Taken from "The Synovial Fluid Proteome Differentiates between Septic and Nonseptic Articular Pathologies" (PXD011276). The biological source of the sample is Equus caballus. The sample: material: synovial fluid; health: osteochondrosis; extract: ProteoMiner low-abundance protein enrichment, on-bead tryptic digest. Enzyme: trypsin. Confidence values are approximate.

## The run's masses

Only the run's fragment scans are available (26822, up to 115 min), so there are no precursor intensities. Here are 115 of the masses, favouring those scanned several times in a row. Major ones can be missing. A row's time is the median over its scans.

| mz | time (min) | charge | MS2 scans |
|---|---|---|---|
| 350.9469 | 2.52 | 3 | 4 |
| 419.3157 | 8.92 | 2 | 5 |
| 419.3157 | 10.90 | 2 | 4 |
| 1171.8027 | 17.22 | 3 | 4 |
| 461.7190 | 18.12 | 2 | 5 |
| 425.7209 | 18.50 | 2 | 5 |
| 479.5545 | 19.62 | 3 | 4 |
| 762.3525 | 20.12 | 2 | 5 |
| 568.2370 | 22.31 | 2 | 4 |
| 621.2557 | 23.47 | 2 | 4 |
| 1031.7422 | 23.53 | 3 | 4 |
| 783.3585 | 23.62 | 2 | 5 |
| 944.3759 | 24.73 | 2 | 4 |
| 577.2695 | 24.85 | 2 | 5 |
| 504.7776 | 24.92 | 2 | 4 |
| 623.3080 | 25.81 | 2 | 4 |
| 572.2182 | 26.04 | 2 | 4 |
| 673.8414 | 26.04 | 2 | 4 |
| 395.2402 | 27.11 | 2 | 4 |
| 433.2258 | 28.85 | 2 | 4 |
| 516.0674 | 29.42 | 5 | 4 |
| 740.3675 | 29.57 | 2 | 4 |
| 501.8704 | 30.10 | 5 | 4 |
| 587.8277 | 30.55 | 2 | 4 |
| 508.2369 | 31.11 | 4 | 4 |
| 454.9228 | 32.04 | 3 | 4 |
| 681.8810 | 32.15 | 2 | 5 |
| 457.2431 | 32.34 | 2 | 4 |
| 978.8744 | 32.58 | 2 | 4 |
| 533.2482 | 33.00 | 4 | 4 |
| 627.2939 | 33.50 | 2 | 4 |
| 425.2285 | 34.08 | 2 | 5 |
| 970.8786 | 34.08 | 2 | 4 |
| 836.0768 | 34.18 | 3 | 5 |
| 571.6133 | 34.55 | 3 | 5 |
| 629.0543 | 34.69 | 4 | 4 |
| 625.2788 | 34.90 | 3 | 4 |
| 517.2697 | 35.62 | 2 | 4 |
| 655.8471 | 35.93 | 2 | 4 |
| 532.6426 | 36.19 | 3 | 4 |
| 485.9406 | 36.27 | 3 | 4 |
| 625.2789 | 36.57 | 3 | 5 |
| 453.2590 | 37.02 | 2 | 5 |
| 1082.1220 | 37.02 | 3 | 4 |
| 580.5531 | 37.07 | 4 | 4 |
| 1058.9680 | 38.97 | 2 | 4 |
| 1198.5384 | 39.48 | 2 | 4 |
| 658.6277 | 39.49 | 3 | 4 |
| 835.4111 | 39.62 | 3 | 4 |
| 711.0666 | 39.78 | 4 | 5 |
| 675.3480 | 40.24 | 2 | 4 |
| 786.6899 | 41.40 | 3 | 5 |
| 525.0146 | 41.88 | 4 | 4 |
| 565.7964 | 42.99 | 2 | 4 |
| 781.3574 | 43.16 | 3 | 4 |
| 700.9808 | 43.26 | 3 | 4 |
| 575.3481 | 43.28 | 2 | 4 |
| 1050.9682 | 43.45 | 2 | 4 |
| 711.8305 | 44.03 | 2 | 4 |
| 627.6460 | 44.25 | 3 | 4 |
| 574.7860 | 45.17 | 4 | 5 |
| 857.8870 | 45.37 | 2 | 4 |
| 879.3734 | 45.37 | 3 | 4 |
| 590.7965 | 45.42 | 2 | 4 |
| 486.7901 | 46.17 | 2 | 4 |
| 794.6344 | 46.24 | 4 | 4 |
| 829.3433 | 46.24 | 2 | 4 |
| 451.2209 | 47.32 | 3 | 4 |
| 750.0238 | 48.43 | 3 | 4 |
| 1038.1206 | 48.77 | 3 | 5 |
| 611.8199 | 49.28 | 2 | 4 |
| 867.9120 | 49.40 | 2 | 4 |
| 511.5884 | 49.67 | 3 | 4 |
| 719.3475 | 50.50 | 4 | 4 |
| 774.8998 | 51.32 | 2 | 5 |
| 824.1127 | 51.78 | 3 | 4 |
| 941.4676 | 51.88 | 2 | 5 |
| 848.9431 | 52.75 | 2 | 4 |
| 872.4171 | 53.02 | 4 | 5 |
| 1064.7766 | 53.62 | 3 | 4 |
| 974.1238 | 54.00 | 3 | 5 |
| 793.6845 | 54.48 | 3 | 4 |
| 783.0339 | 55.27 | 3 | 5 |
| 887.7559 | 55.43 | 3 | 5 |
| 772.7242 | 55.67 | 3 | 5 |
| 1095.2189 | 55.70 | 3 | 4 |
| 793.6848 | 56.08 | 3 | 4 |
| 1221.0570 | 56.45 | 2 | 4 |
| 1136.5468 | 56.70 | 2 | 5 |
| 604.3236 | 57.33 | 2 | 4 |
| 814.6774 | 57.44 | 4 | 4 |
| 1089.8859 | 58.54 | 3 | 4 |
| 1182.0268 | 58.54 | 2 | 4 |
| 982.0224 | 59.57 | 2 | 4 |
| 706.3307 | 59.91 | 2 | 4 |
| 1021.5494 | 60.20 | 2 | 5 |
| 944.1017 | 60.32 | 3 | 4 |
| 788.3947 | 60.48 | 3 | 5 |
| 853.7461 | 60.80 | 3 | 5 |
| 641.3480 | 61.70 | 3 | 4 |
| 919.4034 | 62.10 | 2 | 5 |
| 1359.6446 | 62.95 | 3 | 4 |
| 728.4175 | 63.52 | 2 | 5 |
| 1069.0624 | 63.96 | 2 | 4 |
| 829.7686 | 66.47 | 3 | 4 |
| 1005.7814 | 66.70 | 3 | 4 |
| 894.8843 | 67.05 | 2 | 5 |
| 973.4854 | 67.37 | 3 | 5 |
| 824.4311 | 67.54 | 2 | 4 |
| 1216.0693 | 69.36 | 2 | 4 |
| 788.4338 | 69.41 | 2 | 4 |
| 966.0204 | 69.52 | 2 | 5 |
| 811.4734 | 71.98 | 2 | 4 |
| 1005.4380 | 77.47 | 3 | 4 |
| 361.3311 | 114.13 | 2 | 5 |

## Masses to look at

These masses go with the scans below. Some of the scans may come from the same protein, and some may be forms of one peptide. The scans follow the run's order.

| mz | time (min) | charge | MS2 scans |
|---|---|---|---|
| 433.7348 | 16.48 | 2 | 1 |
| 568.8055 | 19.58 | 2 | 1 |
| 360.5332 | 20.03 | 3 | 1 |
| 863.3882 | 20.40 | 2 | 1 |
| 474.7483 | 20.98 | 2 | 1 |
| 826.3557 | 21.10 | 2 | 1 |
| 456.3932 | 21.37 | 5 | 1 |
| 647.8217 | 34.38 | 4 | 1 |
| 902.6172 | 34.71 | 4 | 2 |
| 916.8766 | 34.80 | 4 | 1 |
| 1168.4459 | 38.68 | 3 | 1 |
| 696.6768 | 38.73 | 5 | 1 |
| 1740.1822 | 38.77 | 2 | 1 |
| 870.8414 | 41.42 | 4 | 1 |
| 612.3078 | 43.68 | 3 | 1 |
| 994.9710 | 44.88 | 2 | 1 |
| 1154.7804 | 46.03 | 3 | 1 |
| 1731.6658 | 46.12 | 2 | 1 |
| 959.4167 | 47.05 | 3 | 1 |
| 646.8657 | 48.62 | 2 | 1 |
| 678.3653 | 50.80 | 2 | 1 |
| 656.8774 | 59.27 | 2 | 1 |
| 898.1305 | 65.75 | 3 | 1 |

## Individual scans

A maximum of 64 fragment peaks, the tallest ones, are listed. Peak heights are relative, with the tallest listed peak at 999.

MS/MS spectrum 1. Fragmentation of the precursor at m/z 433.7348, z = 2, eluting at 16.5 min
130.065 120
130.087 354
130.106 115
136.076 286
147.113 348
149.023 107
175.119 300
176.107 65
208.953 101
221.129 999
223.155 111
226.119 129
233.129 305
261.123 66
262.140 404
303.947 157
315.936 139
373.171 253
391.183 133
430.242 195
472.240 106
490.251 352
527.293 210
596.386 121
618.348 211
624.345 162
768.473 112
Interpretation: TFKVEDK
Probability: 98%
Close rivals: none
Protein: Coagulation factor XIII B chain (F13B, A0A9L0S2P1)
Peak labels: y(1) at 147.113, y(2) at 262.140, y(3) at 391.183, y(4) at 490.251, y(5) at 618.348, y(1)-17 at 130.087, y(3)-18 at 373.171, y(4)-18 at 472.240, a(2) at 221.129

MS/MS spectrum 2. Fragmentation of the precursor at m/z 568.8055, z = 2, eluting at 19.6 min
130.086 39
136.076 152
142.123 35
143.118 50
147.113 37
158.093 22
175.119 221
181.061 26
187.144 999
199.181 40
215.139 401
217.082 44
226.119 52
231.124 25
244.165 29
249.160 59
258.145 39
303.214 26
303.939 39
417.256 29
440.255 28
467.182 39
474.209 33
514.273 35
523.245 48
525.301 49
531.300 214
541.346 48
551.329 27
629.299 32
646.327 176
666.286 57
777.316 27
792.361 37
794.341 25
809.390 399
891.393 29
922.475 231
Interpretation: TLIYGD(cam)NKR
Probability: 70%
Close rivals: none
Protein: Immmunoglobulin lambda light chain variable region (IGL, A0A0A1E532) (or a close relative), if the peptide is right
Peak labels: y(1) at 175.119, y(2) at 303.214, y(3) at 417.256, y(5) at 646.327, y(6) at 809.390, y(7) at 922.475, b(2) at 215.139, y(1)-17 at 158.093, y(5)-17 at 629.299, y(6)-17 at 792.361, a(2) at 187.144, imm Y at 136.076

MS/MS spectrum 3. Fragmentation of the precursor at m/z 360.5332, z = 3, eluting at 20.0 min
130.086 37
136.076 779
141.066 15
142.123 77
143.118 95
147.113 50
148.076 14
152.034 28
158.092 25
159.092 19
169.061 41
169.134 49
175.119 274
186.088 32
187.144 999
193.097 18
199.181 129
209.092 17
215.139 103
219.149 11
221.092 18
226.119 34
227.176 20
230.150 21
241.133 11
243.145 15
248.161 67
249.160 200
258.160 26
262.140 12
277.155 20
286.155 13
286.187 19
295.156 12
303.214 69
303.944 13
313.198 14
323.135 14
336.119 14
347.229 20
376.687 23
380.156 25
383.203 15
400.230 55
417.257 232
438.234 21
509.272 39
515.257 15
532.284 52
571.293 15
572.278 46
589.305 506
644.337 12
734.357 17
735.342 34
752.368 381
Interpretation: TLIYGDNKR
Probability: 99%
Close rivals: none
Protein: Immmunoglobulin lambda light chain variable region (IGL, A0A0A1E532) (or a close relative)
Peak labels: y(1) at 175.119, y(2) at 303.214, y(3) at 417.257, y(4) at 532.284, y(5) at 589.305, y(5)(2+) at 295.156, y(6) at 752.368, y(6)(2+) at 376.687, b(2) at 215.139, y(1)-17 at 158.092, y(2)-17 at 286.187, y(3)-17 at 400.230, y(4)-17 at 515.257, y(5)-18 at 571.293, y(5)-17 at 572.278, y(5)-18(2+) at 286.155, y(6)-18 at 734.357, y(6)-17 at 735.342, a(2) at 187.144, YG-28 internal at 193.097, LI-28 internal at 199.181, YG internal at 221.092, LI internal at 227.176, NK internal at 243.145, IY-28 internal at 249.160, IY internal at 277.155, YGD internal at 336.119, imm Y at 136.076

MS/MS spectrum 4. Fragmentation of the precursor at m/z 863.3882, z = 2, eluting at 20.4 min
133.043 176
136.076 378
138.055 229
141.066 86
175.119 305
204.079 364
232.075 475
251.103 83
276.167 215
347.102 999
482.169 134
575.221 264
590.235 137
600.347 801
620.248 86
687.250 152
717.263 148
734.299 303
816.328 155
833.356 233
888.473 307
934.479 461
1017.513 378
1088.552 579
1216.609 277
Interpretation: C(cam)ADYQAEC(cam)KPQVTR
Probability: 99%
Close rivals: none
Protein: Vitronectin (VTN, F6V881)
Peak labels: y(1) at 175.119, y(2) at 276.167, y(5) at 600.347, y(7) at 888.473, y(8) at 1017.513, y(9) at 1088.552, y(10) at 1216.609, b(2) at 232.075, b(3) at 347.102, a(1) at 133.043, a(2) at 204.079, imm Y at 136.076

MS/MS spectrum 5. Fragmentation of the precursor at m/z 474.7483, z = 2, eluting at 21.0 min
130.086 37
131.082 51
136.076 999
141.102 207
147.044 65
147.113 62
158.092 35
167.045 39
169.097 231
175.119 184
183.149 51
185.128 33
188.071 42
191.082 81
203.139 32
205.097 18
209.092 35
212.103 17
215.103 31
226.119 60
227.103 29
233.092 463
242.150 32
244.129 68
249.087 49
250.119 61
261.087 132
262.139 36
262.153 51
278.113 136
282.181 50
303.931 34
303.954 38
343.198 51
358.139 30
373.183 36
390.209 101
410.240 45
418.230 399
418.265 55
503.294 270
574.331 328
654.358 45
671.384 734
Interpretation: GYGPATQVR
Probability: 60%
Close rivals: none
Protein: Host cell factor 1 (HCFC1, F6TVL2), if the peptide is right
Peak labels: y(1) at 175.119, y(4) at 503.294, y(5) at 574.331, y(6) at 671.384, b(3) at 278.113, y(1)-17 at 158.092, y(6)-17 at 654.358, a(3) at 250.119, PA-28 internal at 141.102, PA internal at 169.097, GPA internal at 226.119, imm Y at 136.076

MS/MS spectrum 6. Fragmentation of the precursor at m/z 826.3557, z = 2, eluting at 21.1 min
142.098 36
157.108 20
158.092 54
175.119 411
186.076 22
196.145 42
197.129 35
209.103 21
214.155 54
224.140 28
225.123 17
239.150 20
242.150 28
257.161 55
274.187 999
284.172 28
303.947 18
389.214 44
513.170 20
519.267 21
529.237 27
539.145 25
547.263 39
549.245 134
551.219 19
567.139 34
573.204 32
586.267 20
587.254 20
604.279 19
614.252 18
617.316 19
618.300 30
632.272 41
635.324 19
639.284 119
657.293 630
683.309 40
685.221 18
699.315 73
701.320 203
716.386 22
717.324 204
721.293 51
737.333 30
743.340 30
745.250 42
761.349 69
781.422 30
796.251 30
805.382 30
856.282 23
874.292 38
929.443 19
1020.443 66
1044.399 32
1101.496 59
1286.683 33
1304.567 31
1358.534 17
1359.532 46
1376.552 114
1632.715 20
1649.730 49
Interpretation: QLTQHAVEGDC(cam)DVR and an aluminium ion in place of three protons (+23.958 Da), position not fixed by the fragments
Probability: 90%
Close rivals: none
Protein: Alpha-2-HS-glycoprotein (AHSG, A0A5F5Q0V8)
Peak labels: y(1) at 175.119, y(2) at 274.187, y(3) at 389.214, y(4) at 549.245, y(6) at 721.293, y(7) at 874.292, y(9) at 1044.399, b(2) at 242.150, y(1)-18 at 157.108, y(1)-17 at 158.092, y(2)-17 at 257.161, y(7)-18 at 856.282, b(2)-18 at 224.140, b(2)-17 at 225.123, a(2) at 214.155, HA internal at 209.103

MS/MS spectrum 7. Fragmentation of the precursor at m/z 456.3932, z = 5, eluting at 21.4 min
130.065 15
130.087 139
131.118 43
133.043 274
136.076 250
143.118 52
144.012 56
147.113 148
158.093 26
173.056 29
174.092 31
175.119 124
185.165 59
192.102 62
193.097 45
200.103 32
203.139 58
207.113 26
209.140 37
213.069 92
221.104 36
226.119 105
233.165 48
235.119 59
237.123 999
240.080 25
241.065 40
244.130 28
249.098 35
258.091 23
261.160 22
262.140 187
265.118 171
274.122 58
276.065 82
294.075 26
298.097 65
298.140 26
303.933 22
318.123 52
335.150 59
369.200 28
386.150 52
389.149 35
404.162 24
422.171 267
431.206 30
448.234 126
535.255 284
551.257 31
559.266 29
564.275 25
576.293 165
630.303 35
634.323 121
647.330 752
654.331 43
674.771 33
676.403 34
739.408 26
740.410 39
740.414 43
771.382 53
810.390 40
Interpretation: C(cam)PQNC(cam)HC(cam)HGDLQHVIC(cam)DK
Probability: 99%
Close rivals: none
Protein: Chondroadherin (CHAD, A0A9L0TS53)
Peak labels: y(1) at 147.113, y(2) at 262.140, y(3) at 422.171, y(4) at 535.255, y(5) at 634.323, y(6) at 771.382, y(9)(2+) at 564.275, b(2) at 258.091, b(3) at 386.150, y(1)-17 at 130.087, y(2)-18 at 244.130, y(3)-18 at 404.162, b(2)-18 at 240.080, a(1) at 133.043, IC(cam)D internal at 389.149

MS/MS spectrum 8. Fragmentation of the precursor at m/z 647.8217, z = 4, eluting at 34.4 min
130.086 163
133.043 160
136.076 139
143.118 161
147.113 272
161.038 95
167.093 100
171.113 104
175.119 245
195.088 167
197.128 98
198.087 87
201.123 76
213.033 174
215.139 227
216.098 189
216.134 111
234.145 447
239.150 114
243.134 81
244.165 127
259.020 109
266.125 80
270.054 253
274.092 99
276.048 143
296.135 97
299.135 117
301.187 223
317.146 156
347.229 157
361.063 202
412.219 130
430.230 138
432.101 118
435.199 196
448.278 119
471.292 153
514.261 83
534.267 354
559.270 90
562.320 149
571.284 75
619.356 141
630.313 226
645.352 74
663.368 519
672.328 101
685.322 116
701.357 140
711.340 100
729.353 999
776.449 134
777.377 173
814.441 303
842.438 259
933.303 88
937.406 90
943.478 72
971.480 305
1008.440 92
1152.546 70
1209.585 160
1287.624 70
Interpretation: VREEGTGLELTGHGSC(cam)EITNTLSK
Probability: 99%
Close rivals: none
Protein: Pregnancy zone protein (LOC100061763, F6REX3)
Peak labels: y(1) at 147.113, y(2) at 234.145, y(3) at 347.229, y(4) at 448.278, y(5) at 562.320, y(6) at 663.368, y(7) at 776.449, y(11) at 1209.585, b(4) at 514.261, b(5) at 571.284, b(6) at 672.328, b(7) at 729.353, b(8) at 842.438, b(9) at 971.480, y(1)-17 at 130.086, y(2)-18 at 216.134, y(6)-18 at 645.352, b(2)-17 at 239.150, b(7)-18 at 711.340, b(10)-17(2+) at 534.267, a(7) at 701.357, a(8) at 814.441, a(9) at 943.478, GL-28 internal at 143.118, GH-28 internal at 167.093, GL internal at 171.113, GH internal at 195.088, LT-18 internal at 197.128, TN-18 internal at 198.087, LS internal at 201.123, LT internal at 215.139, TN internal at 216.098, LE internal at 243.134, TGH internal at 296.135, TNT-18 internal at 299.135, TNT internal at 317.146, ITNT internal at 430.230, imm C(cam) at 133.043

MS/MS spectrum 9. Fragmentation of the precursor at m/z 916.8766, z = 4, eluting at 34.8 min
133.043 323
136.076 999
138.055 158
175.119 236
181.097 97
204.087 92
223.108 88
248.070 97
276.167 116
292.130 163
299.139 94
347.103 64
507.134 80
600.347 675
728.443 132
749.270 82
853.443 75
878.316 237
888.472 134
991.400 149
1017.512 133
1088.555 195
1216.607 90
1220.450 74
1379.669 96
Interpretation: (cam)-KC(cam)QC(cam)DELC(cam)SYYQSC(cam)C(cam)ADYQAEC(cam)KPQVTR
Probability: 40%
Close rivals: none
Protein: Vitronectin (VTN, F6V881), if the peptide is right
Peak labels: y(1) at 175.119, y(2) at 276.167, y(5) at 600.347, y(6) at 728.443, y(7) at 888.472, y(8) at 1017.512, y(9) at 1088.555, y(10) at 1216.607, y(11) at 1379.669, b(5) at 749.270, b(6) at 878.316, b(7) at 991.400, b(9)-18 at 1220.450, C(cam)S internal at 248.070, YQ internal at 292.130, C(cam)AD internal at 347.103, C(cam)C(cam)AD internal at 507.134, imm C(cam) at 133.043, imm Y at 136.076

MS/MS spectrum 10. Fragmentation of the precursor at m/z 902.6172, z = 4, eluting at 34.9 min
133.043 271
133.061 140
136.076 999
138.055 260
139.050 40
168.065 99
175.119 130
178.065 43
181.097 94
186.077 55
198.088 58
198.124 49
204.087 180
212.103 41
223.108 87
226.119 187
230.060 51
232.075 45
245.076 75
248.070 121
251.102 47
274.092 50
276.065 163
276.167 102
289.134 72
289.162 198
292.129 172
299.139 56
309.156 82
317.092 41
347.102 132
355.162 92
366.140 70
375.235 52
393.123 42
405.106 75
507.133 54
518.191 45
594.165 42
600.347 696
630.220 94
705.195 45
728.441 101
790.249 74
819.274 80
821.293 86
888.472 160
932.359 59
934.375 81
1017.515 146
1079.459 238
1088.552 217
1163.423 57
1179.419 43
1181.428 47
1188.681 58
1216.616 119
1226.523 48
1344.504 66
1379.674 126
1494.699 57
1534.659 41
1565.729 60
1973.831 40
Relative to scan 4, the neutral mass is about 1881.68 Da heavier. Recurring here: that scan's y(1), y(2), y(5), y(7), y(8), y(9) and y(10).
Interpretation: KC(cam)QC(cam)DELC(cam)SYYQSC(cam)C(cam)ADYQAEC(cam)KPQVTR
Probability: 99%
Close rivals: none
Protein: Vitronectin (VTN, F6V881)
Peak labels: y(1) at 175.119, y(2) at 276.167, y(3) at 375.235, y(5) at 600.347, y(6) at 728.441, y(7) at 888.472, y(8) at 1017.515, y(9) at 1088.552, y(10) at 1216.616, y(11) at 1379.674, y(12) at 1494.699, y(13) at 1565.729, b(2) at 289.134, b(6) at 821.293, b(7) at 934.375, b(9) at 1181.428, b(10) at 1344.504, b(9)-18 at 1163.423, PQ-28 internal at 198.124, SY-28 internal at 223.108, PQ internal at 226.119, C(cam)S-18 internal at 230.060, C(cam)A internal at 232.075, DE internal at 245.076, C(cam)S internal at 248.070, SY internal at 251.102, C(cam)D internal at 276.065, YQ internal at 292.129, C(cam)AD internal at 347.102, C(cam)DE internal at 405.106, C(cam)C(cam)AD internal at 507.133, C(cam)DEL internal at 518.191, imm C(cam) at 133.043, imm Y at 136.076

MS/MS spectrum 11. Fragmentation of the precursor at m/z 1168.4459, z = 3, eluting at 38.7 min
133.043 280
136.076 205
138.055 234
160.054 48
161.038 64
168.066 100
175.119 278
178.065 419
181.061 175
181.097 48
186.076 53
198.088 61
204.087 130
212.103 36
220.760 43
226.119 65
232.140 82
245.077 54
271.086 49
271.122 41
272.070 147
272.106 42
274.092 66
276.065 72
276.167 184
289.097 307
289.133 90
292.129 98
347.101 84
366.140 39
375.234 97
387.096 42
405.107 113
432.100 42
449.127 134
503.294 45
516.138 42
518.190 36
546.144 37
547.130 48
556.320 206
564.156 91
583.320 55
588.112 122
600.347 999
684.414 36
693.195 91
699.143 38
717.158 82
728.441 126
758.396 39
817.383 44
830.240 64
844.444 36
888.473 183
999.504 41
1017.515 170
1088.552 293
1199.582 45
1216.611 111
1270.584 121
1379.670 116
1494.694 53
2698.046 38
Relative to scan 10, this peptide measures about 104.12 Da lighter. Recurring here: that scan's y(5), y(6), y(7), y(8), y(9), y(10), y(11) and y(12). Moved by the same mass: scan 10's b(6) to 717.158 (b(5) here), b(7) to 830.240 (b(6) here).
Interpretation: C(cam)QC(cam)DELC(cam)SYYQSC(cam)C(cam)ADYQAEC(cam)KPQVTR, carrying an aluminium ion in place of three protons (+23.958 Da) at an undetermined site
Probability: 90%
Close rivals: none
Protein: Vitronectin (VTN, F6V881)
Peak labels: y(1) at 175.119, y(2) at 276.167, y(3) at 375.234, y(4) at 503.294, y(5) at 600.347, y(6) at 728.441, y(7) at 888.473, y(8) at 1017.515, y(9) at 1088.552, y(10) at 1216.611, y(11) at 1379.670, y(12) at 1494.694, b(2) at 289.097, b(3) at 449.127, b(4) at 588.112, b(5) at 717.158, b(6) at 830.240, y(5)-17 at 583.320, y(8)-18 at 999.504, y(10)-17 at 1199.582, b(2)-18 at 271.086, b(2)-17 at 272.070, b(3)-17 at 432.100, b(5)-18 at 699.143, a(1) at 133.043, PQ internal at 226.119, C(cam)K internal at 289.133, YQ internal at 292.129, C(cam)AD internal at 347.101, imm Y at 136.076

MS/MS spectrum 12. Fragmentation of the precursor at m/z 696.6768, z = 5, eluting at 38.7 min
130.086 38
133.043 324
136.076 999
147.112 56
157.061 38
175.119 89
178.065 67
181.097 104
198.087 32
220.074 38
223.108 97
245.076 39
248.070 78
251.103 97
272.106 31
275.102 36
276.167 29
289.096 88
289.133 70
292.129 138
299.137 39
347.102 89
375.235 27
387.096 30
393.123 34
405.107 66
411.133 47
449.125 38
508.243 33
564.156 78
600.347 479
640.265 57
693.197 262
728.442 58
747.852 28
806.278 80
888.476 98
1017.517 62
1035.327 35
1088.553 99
Relative to scan 11, the neutral mass is about 23.97 Da lighter. Recurring here: scan 11's y(1), y(2), y(3), y(5), y(6), y(7), y(8) and y(9). Shifted by that mass: that scan's b(4) to 564.156, b(5) to 693.197, b(6) to 806.278.
Interpretation: C(cam)QC(cam)DELC(cam)SYYQSC(cam)C(cam)ADYQAEC(cam)KPQVTR
Probability: 99%
Close rivals: none
Protein: Vitronectin (VTN, F6V881)
Peak labels: y(1) at 175.119, y(2) at 276.167, y(3) at 375.235, y(5) at 600.347, y(6) at 728.442, y(7) at 888.476, y(8) at 1017.517, y(9) at 1088.553, y(12)(2+) at 747.852, b(2) at 289.096, b(3) at 449.125, b(4) at 564.156, b(5) at 693.197, b(6) at 806.278, b(8)-18 at 1035.327, a(1) at 133.043, C(cam)S-28 internal at 220.074, SY-28 internal at 223.108, DE internal at 245.076, C(cam)S internal at 248.070, SY internal at 251.103, C(cam)K internal at 289.133, YQ internal at 292.129, C(cam)AD internal at 347.102, C(cam)DE-18 internal at 387.096, C(cam)SY-18 internal at 393.123, C(cam)DE internal at 405.107, C(cam)SY internal at 411.133, imm Y at 136.076

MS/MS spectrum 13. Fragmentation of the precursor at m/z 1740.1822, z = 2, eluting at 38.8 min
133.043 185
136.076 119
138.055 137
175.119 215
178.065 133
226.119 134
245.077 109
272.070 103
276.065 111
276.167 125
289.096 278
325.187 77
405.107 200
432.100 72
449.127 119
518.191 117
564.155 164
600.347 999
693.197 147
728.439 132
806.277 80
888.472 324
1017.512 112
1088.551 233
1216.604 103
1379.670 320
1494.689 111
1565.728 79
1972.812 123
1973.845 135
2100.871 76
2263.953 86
Same neutral mass as scan 12, in a different charge state and at about the same time. Shared peaks include scan 12's b(6), y(1), y(2), y(5), y(6), y(7), y(8) and y(9).
Interpretation: C(cam)QC(cam)DELC(cam)SYYQSC(cam)C(cam)ADYQAEC(cam)KPQVTR
Probability: 99%
Close rivals: none
Protein: Vitronectin (VTN, F6V881)
Peak labels: y(1) at 175.119, y(2) at 276.167, y(5) at 600.347, y(6) at 728.439, y(7) at 888.472, y(8) at 1017.512, y(9) at 1088.551, y(10) at 1216.604, y(11) at 1379.670, y(12) at 1494.689, y(13) at 1565.728, y(16) at 1972.812, y(17) at 2100.871, y(18) at 2263.953, b(2) at 289.096, b(3) at 449.127, b(4) at 564.155, b(5) at 693.197, b(6) at 806.277, b(2)-17 at 272.070, b(3)-17 at 432.100, a(1) at 133.043, PQ internal at 226.119, DE internal at 245.077, C(cam)D internal at 276.065, PQV internal at 325.187, C(cam)DE internal at 405.107, C(cam)DEL internal at 518.191, imm Y at 136.076

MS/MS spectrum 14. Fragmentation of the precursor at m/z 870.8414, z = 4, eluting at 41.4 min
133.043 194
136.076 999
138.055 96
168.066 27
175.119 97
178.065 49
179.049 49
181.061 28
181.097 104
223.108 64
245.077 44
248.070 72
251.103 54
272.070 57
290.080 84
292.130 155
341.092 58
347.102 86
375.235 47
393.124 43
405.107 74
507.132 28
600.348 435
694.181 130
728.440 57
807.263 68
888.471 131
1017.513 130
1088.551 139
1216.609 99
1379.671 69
Relative to scan 13, this peptide measures about 0.99 Da heavier. Shared peaks include scan 13's y(1), y(5), y(6), y(7), y(8), y(9), y(10) and y(11). Moved by the same mass: scan 13's b(2) to 290.080, b(5) to 694.181, b(6) to 807.263.
Interpretation: C(cam)Q(deam)C(cam)DELC(cam)SYYQSC(cam)C(cam)ADYQAEC(cam)KPQVTR
Probability: 90%
Close rivals: none
Protein: Vitronectin (VTN, F6V881)
Peak labels: y(1) at 175.119, y(3) at 375.235, y(5) at 600.348, y(6) at 728.440, y(7) at 888.471, y(8) at 1017.513, y(9) at 1088.551, y(10) at 1216.609, y(11) at 1379.671, b(2) at 290.080, b(5) at 694.181, b(6) at 807.263, b(2)-18 at 272.070, a(1) at 133.043, SY-28 internal at 223.108, DE internal at 245.077, C(cam)S internal at 248.070, SY internal at 251.103, YQ internal at 292.130, C(cam)AD internal at 347.102, Q(deam)C(cam)D internal at 405.107, C(cam)C(cam)AD internal at 507.132, imm Y at 136.076

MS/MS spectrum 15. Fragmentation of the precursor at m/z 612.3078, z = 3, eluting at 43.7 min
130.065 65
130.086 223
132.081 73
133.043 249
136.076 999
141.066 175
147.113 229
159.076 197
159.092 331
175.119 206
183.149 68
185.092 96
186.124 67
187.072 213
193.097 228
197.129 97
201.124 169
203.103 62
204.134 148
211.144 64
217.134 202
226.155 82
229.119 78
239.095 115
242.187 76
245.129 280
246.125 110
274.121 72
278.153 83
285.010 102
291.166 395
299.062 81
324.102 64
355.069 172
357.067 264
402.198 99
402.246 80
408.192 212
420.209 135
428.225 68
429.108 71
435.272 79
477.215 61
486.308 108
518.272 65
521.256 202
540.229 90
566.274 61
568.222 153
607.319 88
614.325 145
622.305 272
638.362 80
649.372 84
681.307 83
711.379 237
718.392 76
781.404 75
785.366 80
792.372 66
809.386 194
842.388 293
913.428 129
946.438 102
Interpretation: KLPFYC(cam)LAGYTTESGK
Probability: 99%
Close rivals: none
Protein: Coagulation factor XIII B chain (F13B, A0A9L0S2P1)
Peak labels: y(1) at 147.113, y(2) at 204.134, y(3) at 291.166, y(4) at 420.209, y(5) at 521.256, y(6) at 622.305, y(7) at 785.366, y(8) at 842.388, y(9) at 913.428, b(2) at 242.187, b(4) at 486.308, b(5) at 649.372, y(1)-17 at 130.086, y(2)-18 at 186.124, y(4)-18 at 402.198, b(6)-17 at 792.372, PFY internal at 408.192, PFYC(cam) internal at 568.222, PFYC(cam)L internal at 681.307, imm C(cam) at 133.043, imm Y at 136.076

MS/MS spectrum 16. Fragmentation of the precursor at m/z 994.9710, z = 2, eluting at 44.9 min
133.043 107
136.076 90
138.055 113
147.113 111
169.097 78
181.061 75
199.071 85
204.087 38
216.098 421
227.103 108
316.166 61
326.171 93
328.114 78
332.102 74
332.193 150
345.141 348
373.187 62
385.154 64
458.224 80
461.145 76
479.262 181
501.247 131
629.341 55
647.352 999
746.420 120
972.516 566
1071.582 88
Interpretation: SQELC(cam)GNEVPEVPAFGQK
Probability: 99%
Close rivals: none
Protein: Pregnancy zone protein (LOC100061763, F6REX3)
Peak labels: y(1) at 147.113, y(3) at 332.193, y(4) at 479.262, y(6) at 647.352, y(7) at 746.420, y(9) at 972.516, y(10) at 1071.582, b(2) at 216.098, b(3) at 345.141, b(4) at 458.224, b(2)-17 at 199.071, b(3)-17 at 328.114, PA internal at 169.097, PE internal at 227.103, PAF internal at 316.166, EVP internal at 326.171, C(cam)GN internal at 332.102, PAFG internal at 373.187, C(cam)GNE internal at 461.145, PAFGQ internal at 501.247, imm C(cam) at 133.043

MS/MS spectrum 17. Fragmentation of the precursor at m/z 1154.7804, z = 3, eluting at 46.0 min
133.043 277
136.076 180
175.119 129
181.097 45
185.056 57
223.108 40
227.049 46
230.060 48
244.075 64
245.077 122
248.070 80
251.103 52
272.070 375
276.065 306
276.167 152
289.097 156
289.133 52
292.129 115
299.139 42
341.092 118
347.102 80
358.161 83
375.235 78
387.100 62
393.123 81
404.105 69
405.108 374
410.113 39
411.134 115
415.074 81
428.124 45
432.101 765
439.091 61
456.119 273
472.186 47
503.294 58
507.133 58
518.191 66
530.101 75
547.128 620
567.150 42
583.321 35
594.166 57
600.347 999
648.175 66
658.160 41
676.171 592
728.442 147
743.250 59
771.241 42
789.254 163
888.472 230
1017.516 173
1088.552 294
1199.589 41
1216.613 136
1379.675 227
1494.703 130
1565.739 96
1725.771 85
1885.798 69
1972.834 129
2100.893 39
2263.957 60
Relative to scan 12, this peptide measures about 17.03 Da lighter. Shared peaks include scan 12's y(1), y(2), y(3), y(5), y(6), y(7), y(8) and y(9). Shifted by that mass: scan 12's b(2) to 272.070, b(3) to 432.101, b(4) to 547.128, b(5) to 676.171, b(6) to 789.254.
Interpretation: C(cam)Q(-nh3)C(cam)DELC(cam)SYYQSC(cam)C(cam)ADYQAEC(cam)KPQVTR
Probability: 75%
Close rivals: none
Protein: Vitronectin (VTN, F6V881), if the peptide is right
Peak labels: y(1) at 175.119, y(2) at 276.167, y(3) at 375.235, y(4) at 503.294, y(5) at 600.347, y(6) at 728.442, y(7) at 888.472, y(8) at 1017.516, y(9) at 1088.552, y(10) at 1216.613, y(11) at 1379.675, y(12) at 1494.703, y(13) at 1565.739, y(14) at 1725.771, y(15) at 1885.798, y(16) at 1972.834, y(17) at 2100.893, y(18) at 2263.957, b(2) at 272.070, b(3) at 432.101, b(4) at 547.128, b(5) at 676.171, b(6) at 789.254, y(5)-17 at 583.321, y(10)-17 at 1199.589, b(3)-17 at 415.074, b(4)-17 at 530.101, b(5)-18 at 658.160, b(6)-18 at 771.241, a(1) at 133.043, a(2) at 244.075, a(3) at 404.105, a(5) at 648.175, SY-28 internal at 223.108, C(cam)S-18 internal at 230.060, DE internal at 245.077, C(cam)S internal at 248.070, SY internal at 251.103, C(cam)D internal at 276.065, C(cam)K internal at 289.133, YQ internal at 292.129, C(cam)AD internal at 347.102, DEL internal at 358.161, Q(-nh3)C(cam)D internal at 387.100, C(cam)SY-18 internal at 393.123, C(cam)DE internal at 405.108, C(cam)SY internal at 411.134, C(cam)C(cam)AD internal at 507.133, C(cam)DEL internal at 518.191, imm Y at 136.076

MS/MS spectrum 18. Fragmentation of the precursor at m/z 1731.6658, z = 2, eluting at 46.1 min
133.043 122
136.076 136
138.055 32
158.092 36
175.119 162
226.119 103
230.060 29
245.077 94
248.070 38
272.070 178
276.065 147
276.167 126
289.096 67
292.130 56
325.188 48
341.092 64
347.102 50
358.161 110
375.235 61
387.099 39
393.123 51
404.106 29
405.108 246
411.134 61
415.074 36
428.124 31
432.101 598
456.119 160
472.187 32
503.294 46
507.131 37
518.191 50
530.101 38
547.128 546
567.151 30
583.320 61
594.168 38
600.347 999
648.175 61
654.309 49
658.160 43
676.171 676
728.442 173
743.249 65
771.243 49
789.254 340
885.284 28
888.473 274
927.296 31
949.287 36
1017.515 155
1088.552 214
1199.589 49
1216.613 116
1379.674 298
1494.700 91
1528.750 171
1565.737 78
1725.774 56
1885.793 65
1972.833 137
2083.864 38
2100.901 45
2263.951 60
Relative to scan 12, this peptide measures about 17.03 Da lighter. The peaks in common include that scan's y(1), y(2), y(3), y(5), y(6), y(7), y(8) and y(9). Moved by the same mass: that scan's b(2) to 272.070, b(3) to 432.101, b(4) to 547.128, b(5) to 676.171, b(6) to 789.254.
Interpretation: C(cam)Q(-nh3)C(cam)DELC(cam)SYYQSC(cam)C(cam)ADYQAEC(cam)KPQVTR
Probability: 75%
Close rivals: none
Protein: Vitronectin (VTN, F6V881), if the peptide is right
Peak labels: y(1) at 175.119, y(2) at 276.167, y(3) at 375.235, y(4) at 503.294, y(5) at 600.347, y(6) at 728.442, y(7) at 888.473, y(8) at 1017.515, y(9) at 1088.552, y(10) at 1216.613, y(11) at 1379.674, y(12) at 1494.700, y(13) at 1565.737, y(14) at 1725.774, y(15) at 1885.793, y(16) at 1972.833, y(17) at 2100.901, y(18) at 2263.951, b(2) at 272.070, b(3) at 432.101, b(4) at 547.128, b(5) at 676.171, b(6) at 789.254, b(7) at 949.287, y(1)-17 at 158.092, y(5)-17 at 583.320, y(10)-17 at 1199.589, y(17)-17 at 2083.864, b(3)-17 at 415.074, b(4)-17 at 530.101, b(5)-18 at 658.160, b(6)-18 at 771.243, a(1) at 133.043, a(3) at 404.106, a(5) at 648.175, PQ internal at 226.119, C(cam)S-18 internal at 230.060, DE internal at 245.077, C(cam)S internal at 248.070, C(cam)D internal at 276.065, YQ internal at 292.130, PQV internal at 325.188, C(cam)AD internal at 347.102, DEL internal at 358.161, Q(-nh3)C(cam)D internal at 387.099, C(cam)SY-18 internal at 393.123, C(cam)DE internal at 405.108, C(cam)SY internal at 411.134, C(cam)C(cam)AD internal at 507.131, C(cam)DEL internal at 518.191, imm Y at 136.076

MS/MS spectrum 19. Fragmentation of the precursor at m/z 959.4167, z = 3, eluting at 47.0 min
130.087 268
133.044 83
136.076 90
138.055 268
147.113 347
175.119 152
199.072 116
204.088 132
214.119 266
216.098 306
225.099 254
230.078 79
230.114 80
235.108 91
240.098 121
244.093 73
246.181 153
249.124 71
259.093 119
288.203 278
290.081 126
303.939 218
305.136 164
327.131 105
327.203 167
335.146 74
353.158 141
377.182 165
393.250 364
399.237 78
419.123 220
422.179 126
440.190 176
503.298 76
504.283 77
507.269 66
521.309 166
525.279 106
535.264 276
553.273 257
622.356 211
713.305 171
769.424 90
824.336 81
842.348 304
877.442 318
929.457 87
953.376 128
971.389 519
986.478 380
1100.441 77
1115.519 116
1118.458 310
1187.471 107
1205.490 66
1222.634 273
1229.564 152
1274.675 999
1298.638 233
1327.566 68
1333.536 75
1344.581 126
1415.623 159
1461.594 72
Interpretation: HSQSIC(cam)EEFSQQADNEGC(cam)FTQFVK
Probability: 99%
Close rivals: none
Protein: Pregnancy zone protein (LOC100061763, F6REX3)
Peak labels: y(1) at 147.113, y(2) at 246.181, y(3) at 393.250, y(4) at 521.309, y(5) at 622.356, y(6) at 769.424, y(7) at 929.457, y(8) at 986.478, y(9) at 1115.519, y(10) at 1229.564, y(11) at 1344.581, y(12) at 1415.623, b(2) at 225.099, b(3) at 353.158, b(4) at 440.190, b(5) at 553.273, b(6) at 713.305, b(7) at 842.348, b(8) at 971.389, b(9) at 1118.458, b(10) at 1205.490, b(11) at 1333.536, b(14)(2+) at 824.336, y(1)-17 at 130.087, y(4)-18 at 503.298, y(4)-17 at 504.283, y(11)-17 at 1327.566, b(3)-18 at 335.146, b(4)-18 at 422.179, b(5)-18 at 535.264, b(8)-18 at 953.376, b(9)-18 at 1100.441, b(10)-18 at 1187.471, a(5) at 525.279, SQ internal at 216.098, DN internal at 230.078, TQ internal at 230.114, FS internal at 235.108, NE internal at 244.093, FT internal at 249.124, EE internal at 259.093, C(cam)E internal at 290.081, FTQ internal at 377.182, C(cam)EE internal at 419.123, imm C(cam) at 133.044

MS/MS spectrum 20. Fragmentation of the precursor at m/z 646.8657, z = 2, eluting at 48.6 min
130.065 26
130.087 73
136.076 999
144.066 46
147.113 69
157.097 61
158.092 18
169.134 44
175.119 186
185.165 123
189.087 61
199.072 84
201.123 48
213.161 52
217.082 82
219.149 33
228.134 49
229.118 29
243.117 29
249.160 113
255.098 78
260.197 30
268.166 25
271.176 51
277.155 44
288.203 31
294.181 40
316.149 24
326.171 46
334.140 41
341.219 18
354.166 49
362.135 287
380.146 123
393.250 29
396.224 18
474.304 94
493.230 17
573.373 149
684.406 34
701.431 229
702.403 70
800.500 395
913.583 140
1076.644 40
Interpretation: DTYIVQVSVIR
Probability: 99%
Close rivals: none
Protein: Coagulation factor XIII B chain (F13B, A0A9L0S2P1)
Peak labels: y(1) at 175.119, y(2) at 288.203, y(4) at 474.304, y(5) at 573.373, y(6) at 701.431, y(7) at 800.500, y(8) at 913.583, y(9) at 1076.644, b(2) at 217.082, b(3) at 380.146, b(4) at 493.230, y(1)-17 at 158.092, y(2)-17 at 271.176, y(6)-17 at 684.406, b(2)-18 at 199.072, b(3)-18 at 362.135, a(2) at 189.087, IV-28 internal at 185.165, IV internal at 213.161, VQ internal at 228.134, YI-28 internal at 249.160, YI internal at 277.155, IVQ internal at 341.219, imm Y at 136.076

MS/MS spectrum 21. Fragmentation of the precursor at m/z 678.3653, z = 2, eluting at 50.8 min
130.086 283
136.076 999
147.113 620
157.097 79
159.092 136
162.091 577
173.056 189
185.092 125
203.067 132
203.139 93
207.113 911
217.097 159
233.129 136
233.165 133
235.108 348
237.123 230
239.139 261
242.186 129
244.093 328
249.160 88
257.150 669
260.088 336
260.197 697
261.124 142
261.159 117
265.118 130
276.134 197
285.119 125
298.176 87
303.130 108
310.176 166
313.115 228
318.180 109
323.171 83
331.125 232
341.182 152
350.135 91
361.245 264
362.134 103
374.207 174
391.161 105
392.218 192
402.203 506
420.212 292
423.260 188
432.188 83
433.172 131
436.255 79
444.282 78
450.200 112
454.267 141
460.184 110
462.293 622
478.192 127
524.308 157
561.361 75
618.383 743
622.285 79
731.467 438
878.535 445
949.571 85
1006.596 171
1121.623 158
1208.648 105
Interpretation: FSDGAFLGVTTLK
Probability: 99%
Close rivals: none
Protein: Chondroadherin (CHAD, A0A9L0TS53)
Peak labels: y(1) at 147.113, y(2) at 260.197, y(3) at 361.245, y(4) at 462.293, y(5) at 561.361, y(6) at 618.383, y(7) at 731.467, y(8) at 878.535, y(9) at 949.571, y(10) at 1006.596, y(11) at 1121.623, y(12) at 1208.648, b(2) at 235.108, b(3) at 350.135, b(5) at 478.192, y(1)-17 at 130.086, y(2)-18 at 242.186, y(4)-18 at 444.282, b(2)-18 at 217.097, b(5)-18 at 460.184, a(2) at 207.113, a(5) at 450.200, GV internal at 157.097, DG internal at 173.056, SD internal at 203.067, FL-28 internal at 233.165, DGA internal at 244.093, SDG internal at 260.088, FL internal at 261.159, GAF internal at 276.134, FLG internal at 318.180, SDGA internal at 331.125, DGAF internal at 391.161

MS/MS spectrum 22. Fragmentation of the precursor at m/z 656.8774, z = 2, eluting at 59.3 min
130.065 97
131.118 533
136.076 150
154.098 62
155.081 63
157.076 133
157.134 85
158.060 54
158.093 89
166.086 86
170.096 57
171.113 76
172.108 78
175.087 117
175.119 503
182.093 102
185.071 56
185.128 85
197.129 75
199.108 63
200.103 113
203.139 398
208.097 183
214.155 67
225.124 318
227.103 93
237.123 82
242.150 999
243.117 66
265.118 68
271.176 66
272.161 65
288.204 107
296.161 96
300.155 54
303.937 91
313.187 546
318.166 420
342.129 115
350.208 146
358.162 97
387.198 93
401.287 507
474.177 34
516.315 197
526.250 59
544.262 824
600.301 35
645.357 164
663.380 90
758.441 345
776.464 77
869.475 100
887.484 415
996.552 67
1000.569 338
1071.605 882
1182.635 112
Interpretation: IQAIELEDLLR
Probability: 99%
Close rivals: none
Protein: Biglycan (BGN, O46403)
Peak labels: y(1) at 175.119, y(2) at 288.204, y(3) at 401.287, y(4) at 516.315, y(5) at 645.357, y(6) at 758.441, y(7) at 887.484, y(8) at 1000.569, y(9) at 1071.605, b(2) at 242.150, b(3) at 313.187, y(1)-17 at 158.093, y(2)-17 at 271.176, y(7)-18 at 869.475, y(10)-17 at 1182.635, b(2)-17 at 225.124, b(3)-17 at 296.161, a(2) at 214.155, AI-28 internal at 157.134, QA-28 internal at 172.108, AI internal at 185.128, QA internal at 200.103, LED internal at 358.162

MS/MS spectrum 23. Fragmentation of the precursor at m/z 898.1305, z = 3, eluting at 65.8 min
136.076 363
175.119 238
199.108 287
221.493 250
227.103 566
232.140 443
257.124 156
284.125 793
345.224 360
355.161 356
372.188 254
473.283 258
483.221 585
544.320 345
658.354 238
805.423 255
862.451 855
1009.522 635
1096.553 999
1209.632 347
Interpretation: LTGGFTVEPVPEGAQLSFGNFAQLGR
Probability: 90%
Close rivals: none
Protein: Basement membrane-specific heparan sulfate proteoglycan core protein (HSPG2, F7DMY7)
Peak labels: y(1) at 175.119, y(2) at 232.140, y(3) at 345.224, y(4) at 473.283, y(5) at 544.320, y(8) at 862.451, y(9) at 1009.522, y(10) at 1096.553, y(11) at 1209.632, b(7)-18 at 658.354, EP-28 internal at 199.108, EP internal at 227.103, GAQ internal at 257.124, PEG internal at 284.125, PEGA internal at 355.161, PEGAQ internal at 483.221

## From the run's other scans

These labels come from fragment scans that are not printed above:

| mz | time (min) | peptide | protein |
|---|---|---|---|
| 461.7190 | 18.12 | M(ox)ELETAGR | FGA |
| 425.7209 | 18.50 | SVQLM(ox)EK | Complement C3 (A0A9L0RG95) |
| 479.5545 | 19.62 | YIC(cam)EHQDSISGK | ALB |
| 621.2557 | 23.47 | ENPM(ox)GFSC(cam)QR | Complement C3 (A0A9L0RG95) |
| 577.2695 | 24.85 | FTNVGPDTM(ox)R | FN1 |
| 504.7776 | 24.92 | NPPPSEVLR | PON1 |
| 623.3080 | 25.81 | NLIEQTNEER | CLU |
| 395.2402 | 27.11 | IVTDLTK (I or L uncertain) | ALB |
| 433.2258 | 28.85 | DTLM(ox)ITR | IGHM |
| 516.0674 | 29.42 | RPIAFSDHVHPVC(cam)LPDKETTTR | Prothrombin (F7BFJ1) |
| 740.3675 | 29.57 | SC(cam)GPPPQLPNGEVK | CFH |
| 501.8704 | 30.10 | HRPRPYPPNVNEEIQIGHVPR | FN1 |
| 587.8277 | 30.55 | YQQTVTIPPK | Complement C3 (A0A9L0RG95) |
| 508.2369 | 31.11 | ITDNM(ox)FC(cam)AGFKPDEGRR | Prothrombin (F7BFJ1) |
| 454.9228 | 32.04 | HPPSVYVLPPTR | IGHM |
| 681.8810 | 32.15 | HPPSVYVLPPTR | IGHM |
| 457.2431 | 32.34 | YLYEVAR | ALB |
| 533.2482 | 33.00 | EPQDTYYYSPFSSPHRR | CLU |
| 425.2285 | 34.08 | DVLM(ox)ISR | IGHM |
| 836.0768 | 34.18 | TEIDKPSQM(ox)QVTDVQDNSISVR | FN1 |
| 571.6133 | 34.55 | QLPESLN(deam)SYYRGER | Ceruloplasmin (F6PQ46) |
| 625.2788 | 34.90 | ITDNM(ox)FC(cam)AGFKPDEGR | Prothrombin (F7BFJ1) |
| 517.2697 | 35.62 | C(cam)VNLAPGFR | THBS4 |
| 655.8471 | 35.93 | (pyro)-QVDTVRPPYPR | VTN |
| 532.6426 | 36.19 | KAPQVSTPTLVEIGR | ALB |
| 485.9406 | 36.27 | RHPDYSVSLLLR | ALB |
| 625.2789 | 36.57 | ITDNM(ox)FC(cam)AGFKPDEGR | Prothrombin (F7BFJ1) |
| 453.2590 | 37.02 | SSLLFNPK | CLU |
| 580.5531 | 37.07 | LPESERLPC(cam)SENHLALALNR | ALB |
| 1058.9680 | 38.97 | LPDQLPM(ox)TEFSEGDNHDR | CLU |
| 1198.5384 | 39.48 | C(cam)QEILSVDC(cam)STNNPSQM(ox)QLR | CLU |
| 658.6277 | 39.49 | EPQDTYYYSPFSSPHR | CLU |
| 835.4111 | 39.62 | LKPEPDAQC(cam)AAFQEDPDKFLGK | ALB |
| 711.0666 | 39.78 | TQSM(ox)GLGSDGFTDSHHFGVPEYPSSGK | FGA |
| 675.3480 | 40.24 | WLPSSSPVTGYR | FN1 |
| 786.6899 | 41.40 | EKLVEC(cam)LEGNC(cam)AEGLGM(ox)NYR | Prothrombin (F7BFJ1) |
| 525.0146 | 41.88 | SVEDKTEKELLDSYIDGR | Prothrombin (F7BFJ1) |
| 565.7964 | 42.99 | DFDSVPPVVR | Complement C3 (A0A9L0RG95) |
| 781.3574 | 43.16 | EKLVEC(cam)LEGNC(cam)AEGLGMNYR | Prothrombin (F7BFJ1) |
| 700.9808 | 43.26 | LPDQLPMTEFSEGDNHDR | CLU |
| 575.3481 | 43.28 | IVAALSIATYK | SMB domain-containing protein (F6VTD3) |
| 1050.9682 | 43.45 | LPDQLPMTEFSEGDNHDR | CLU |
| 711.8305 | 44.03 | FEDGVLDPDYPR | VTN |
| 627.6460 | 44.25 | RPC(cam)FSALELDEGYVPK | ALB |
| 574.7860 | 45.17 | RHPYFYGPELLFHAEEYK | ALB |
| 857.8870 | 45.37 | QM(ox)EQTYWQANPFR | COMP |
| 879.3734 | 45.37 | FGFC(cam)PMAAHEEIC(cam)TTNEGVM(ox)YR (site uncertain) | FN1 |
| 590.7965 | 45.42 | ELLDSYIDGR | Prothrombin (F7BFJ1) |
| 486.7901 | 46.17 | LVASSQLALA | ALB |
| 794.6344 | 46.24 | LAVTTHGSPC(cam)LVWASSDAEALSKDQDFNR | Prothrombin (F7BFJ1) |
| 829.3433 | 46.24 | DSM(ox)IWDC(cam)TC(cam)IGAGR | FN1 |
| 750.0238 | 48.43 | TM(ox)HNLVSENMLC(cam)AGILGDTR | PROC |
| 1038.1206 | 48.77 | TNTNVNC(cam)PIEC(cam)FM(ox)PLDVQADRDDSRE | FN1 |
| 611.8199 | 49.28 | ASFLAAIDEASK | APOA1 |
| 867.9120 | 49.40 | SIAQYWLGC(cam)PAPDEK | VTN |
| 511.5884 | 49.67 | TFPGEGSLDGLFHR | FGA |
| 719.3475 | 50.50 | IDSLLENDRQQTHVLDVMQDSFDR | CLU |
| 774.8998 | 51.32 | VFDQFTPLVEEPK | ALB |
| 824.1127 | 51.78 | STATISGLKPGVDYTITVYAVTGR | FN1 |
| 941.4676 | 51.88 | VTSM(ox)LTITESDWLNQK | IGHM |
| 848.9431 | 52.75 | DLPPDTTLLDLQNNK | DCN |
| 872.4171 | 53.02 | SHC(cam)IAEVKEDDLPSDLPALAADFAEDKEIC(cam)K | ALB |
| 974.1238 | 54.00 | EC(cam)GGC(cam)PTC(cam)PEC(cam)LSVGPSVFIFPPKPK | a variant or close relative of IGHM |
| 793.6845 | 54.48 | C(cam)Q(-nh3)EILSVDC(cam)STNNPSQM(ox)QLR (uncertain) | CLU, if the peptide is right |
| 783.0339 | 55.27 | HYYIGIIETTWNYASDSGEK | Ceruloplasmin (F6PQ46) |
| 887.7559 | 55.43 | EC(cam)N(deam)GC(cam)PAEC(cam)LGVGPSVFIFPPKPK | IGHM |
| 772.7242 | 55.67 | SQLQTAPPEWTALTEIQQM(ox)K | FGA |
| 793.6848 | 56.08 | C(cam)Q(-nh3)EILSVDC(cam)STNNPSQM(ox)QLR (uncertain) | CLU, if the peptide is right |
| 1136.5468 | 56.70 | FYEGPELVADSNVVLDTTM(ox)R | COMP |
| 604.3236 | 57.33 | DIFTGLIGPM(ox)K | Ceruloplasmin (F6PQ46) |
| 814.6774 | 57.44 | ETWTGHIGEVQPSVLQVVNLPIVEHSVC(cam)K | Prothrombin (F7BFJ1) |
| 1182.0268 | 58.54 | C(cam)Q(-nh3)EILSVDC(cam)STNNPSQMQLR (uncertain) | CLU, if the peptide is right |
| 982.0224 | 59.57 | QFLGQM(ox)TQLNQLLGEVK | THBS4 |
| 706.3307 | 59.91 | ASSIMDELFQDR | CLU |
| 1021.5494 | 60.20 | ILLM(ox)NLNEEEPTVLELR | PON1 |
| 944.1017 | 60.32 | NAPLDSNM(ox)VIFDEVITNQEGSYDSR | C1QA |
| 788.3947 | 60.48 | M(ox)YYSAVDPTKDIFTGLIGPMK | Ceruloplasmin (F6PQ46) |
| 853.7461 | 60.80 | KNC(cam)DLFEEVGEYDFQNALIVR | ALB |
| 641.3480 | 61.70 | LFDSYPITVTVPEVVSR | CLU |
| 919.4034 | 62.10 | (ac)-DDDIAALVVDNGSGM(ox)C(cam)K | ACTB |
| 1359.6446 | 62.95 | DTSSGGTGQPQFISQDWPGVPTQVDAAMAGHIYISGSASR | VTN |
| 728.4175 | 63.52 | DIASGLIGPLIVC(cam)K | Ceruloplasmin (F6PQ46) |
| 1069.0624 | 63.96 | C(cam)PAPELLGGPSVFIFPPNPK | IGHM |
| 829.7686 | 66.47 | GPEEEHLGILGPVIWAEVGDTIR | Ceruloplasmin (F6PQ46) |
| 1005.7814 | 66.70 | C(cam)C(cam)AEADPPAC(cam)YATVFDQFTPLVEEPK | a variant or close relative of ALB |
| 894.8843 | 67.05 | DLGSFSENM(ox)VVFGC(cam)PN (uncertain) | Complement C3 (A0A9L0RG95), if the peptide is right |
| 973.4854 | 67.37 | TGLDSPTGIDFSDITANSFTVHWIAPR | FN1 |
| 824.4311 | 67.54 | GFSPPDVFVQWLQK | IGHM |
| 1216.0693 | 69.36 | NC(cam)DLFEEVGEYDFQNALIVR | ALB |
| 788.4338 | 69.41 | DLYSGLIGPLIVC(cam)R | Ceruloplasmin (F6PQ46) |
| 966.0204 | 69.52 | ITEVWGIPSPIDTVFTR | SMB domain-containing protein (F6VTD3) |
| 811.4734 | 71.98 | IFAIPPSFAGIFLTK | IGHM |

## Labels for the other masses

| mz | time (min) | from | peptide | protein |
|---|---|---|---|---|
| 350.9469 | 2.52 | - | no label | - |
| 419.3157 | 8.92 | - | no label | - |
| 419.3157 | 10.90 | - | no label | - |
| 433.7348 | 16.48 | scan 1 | TFKVEDK | F13B |
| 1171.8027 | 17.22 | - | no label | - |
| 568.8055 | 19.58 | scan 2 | TLIYGD(cam)NKR (uncertain) | IGL (or a close relative), if the peptide is right |
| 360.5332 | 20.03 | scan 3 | TLIYGDNKR | IGL (or a close relative) |
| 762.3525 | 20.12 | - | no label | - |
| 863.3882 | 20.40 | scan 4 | C(cam)ADYQAEC(cam)KPQVTR | VTN |
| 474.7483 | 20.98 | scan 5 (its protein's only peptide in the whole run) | GYGPATQVR (uncertain) | HCFC1, if the peptide is right (rests on one peptide) |
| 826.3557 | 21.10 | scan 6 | QLTQHAVEGDC(cam)DVR with an aluminium ion in place of three protons (+23.958 Da) (unlocalised) | AHSG |
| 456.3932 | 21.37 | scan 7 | C(cam)PQNC(cam)HC(cam)HGDLQHVIC(cam)DK | CHAD |
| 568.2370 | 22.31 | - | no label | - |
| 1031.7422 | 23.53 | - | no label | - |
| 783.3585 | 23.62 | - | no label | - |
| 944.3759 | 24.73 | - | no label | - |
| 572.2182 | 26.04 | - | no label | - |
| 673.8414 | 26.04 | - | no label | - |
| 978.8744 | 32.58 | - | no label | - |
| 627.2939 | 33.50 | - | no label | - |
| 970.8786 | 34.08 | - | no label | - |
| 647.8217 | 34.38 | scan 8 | VREEGTGLELTGHGSC(cam)EITNTLSK | Pregnancy zone protein (F6REX3) |
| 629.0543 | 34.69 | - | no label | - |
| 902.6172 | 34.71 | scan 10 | KC(cam)QC(cam)DELC(cam)SYYQSC(cam)C(cam)ADYQAEC(cam)KPQVTR | VTN |
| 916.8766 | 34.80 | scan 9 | (cam)-KC(cam)QC(cam)DELC(cam)SYYQSC(cam)C(cam)ADYQAEC(cam)KPQVTR (only a guess) | VTN, if the peptide is right |
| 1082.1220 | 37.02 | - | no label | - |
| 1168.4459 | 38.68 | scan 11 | C(cam)QC(cam)DELC(cam)SYYQSC(cam)C(cam)ADYQAEC(cam)KPQVTR plus an aluminium ion in place of three protons (+23.958 Da), site not determined | VTN |
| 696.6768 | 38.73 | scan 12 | C(cam)QC(cam)DELC(cam)SYYQSC(cam)C(cam)ADYQAEC(cam)KPQVTR | VTN |
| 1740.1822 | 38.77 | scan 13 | C(cam)QC(cam)DELC(cam)SYYQSC(cam)C(cam)ADYQAEC(cam)KPQVTR | VTN |
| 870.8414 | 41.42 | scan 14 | C(cam)Q(deam)C(cam)DELC(cam)SYYQSC(cam)C(cam)ADYQAEC(cam)KPQVTR | VTN |
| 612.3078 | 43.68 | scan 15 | KLPFYC(cam)LAGYTTESGK | F13B |
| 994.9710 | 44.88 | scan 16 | SQELC(cam)GNEVPEVPAFGQK | Pregnancy zone protein (F6REX3) |
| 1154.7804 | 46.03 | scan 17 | C(cam)Q(-nh3)C(cam)DELC(cam)SYYQSC(cam)C(cam)ADYQAEC(cam)KPQVTR (uncertain) | VTN, if the peptide is right |
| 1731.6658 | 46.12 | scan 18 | C(cam)Q(-nh3)C(cam)DELC(cam)SYYQSC(cam)C(cam)ADYQAEC(cam)KPQVTR (uncertain) | VTN, if the peptide is right |
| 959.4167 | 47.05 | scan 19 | HSQSIC(cam)EEFSQQADNEGC(cam)FTQFVK | Pregnancy zone protein (F6REX3) |
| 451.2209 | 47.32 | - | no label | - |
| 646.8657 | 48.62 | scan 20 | DTYIVQVSVIR | F13B |
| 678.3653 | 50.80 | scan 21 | FSDGAFLGVTTLK | CHAD |
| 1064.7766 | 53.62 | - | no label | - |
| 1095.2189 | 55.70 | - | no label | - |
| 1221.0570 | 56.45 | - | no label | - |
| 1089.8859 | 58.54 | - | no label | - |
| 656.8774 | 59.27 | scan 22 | IQAIELEDLLR | BGN |
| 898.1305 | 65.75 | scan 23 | LTGGFTVEPVPEGAQLSFGNFAQLGR | HSPG2 |
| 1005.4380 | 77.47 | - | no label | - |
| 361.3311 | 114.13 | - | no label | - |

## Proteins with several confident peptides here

- Scans 1, 15 and 20: 3 peptides of Coagulation factor XIII B chain (F13B, A0A9L0S2P1). These scans cover residues 108-123, 223-229 and 674-684 of its 727 residues.
- Scans 4, 10, 11, 12, 13 and 14: 3 peptides of Vitronectin (VTN, F6V881). These scans cover residues 37-64 of its 485 residues. Scans 9, 17 and 18 may belong here too.
- Scans 7 and 21: 2 peptides of Chondroadherin (CHAD, A0A9L0TS53). These scans cover residues 23-40 and 259-271 of its 359 residues.
- Scans 8, 16 and 19: 3 peptides of Pregnancy zone protein (LOC100061763, F6REX3). These scans cover residues 280-303, 324-347 and 885-902 of its 1477 residues.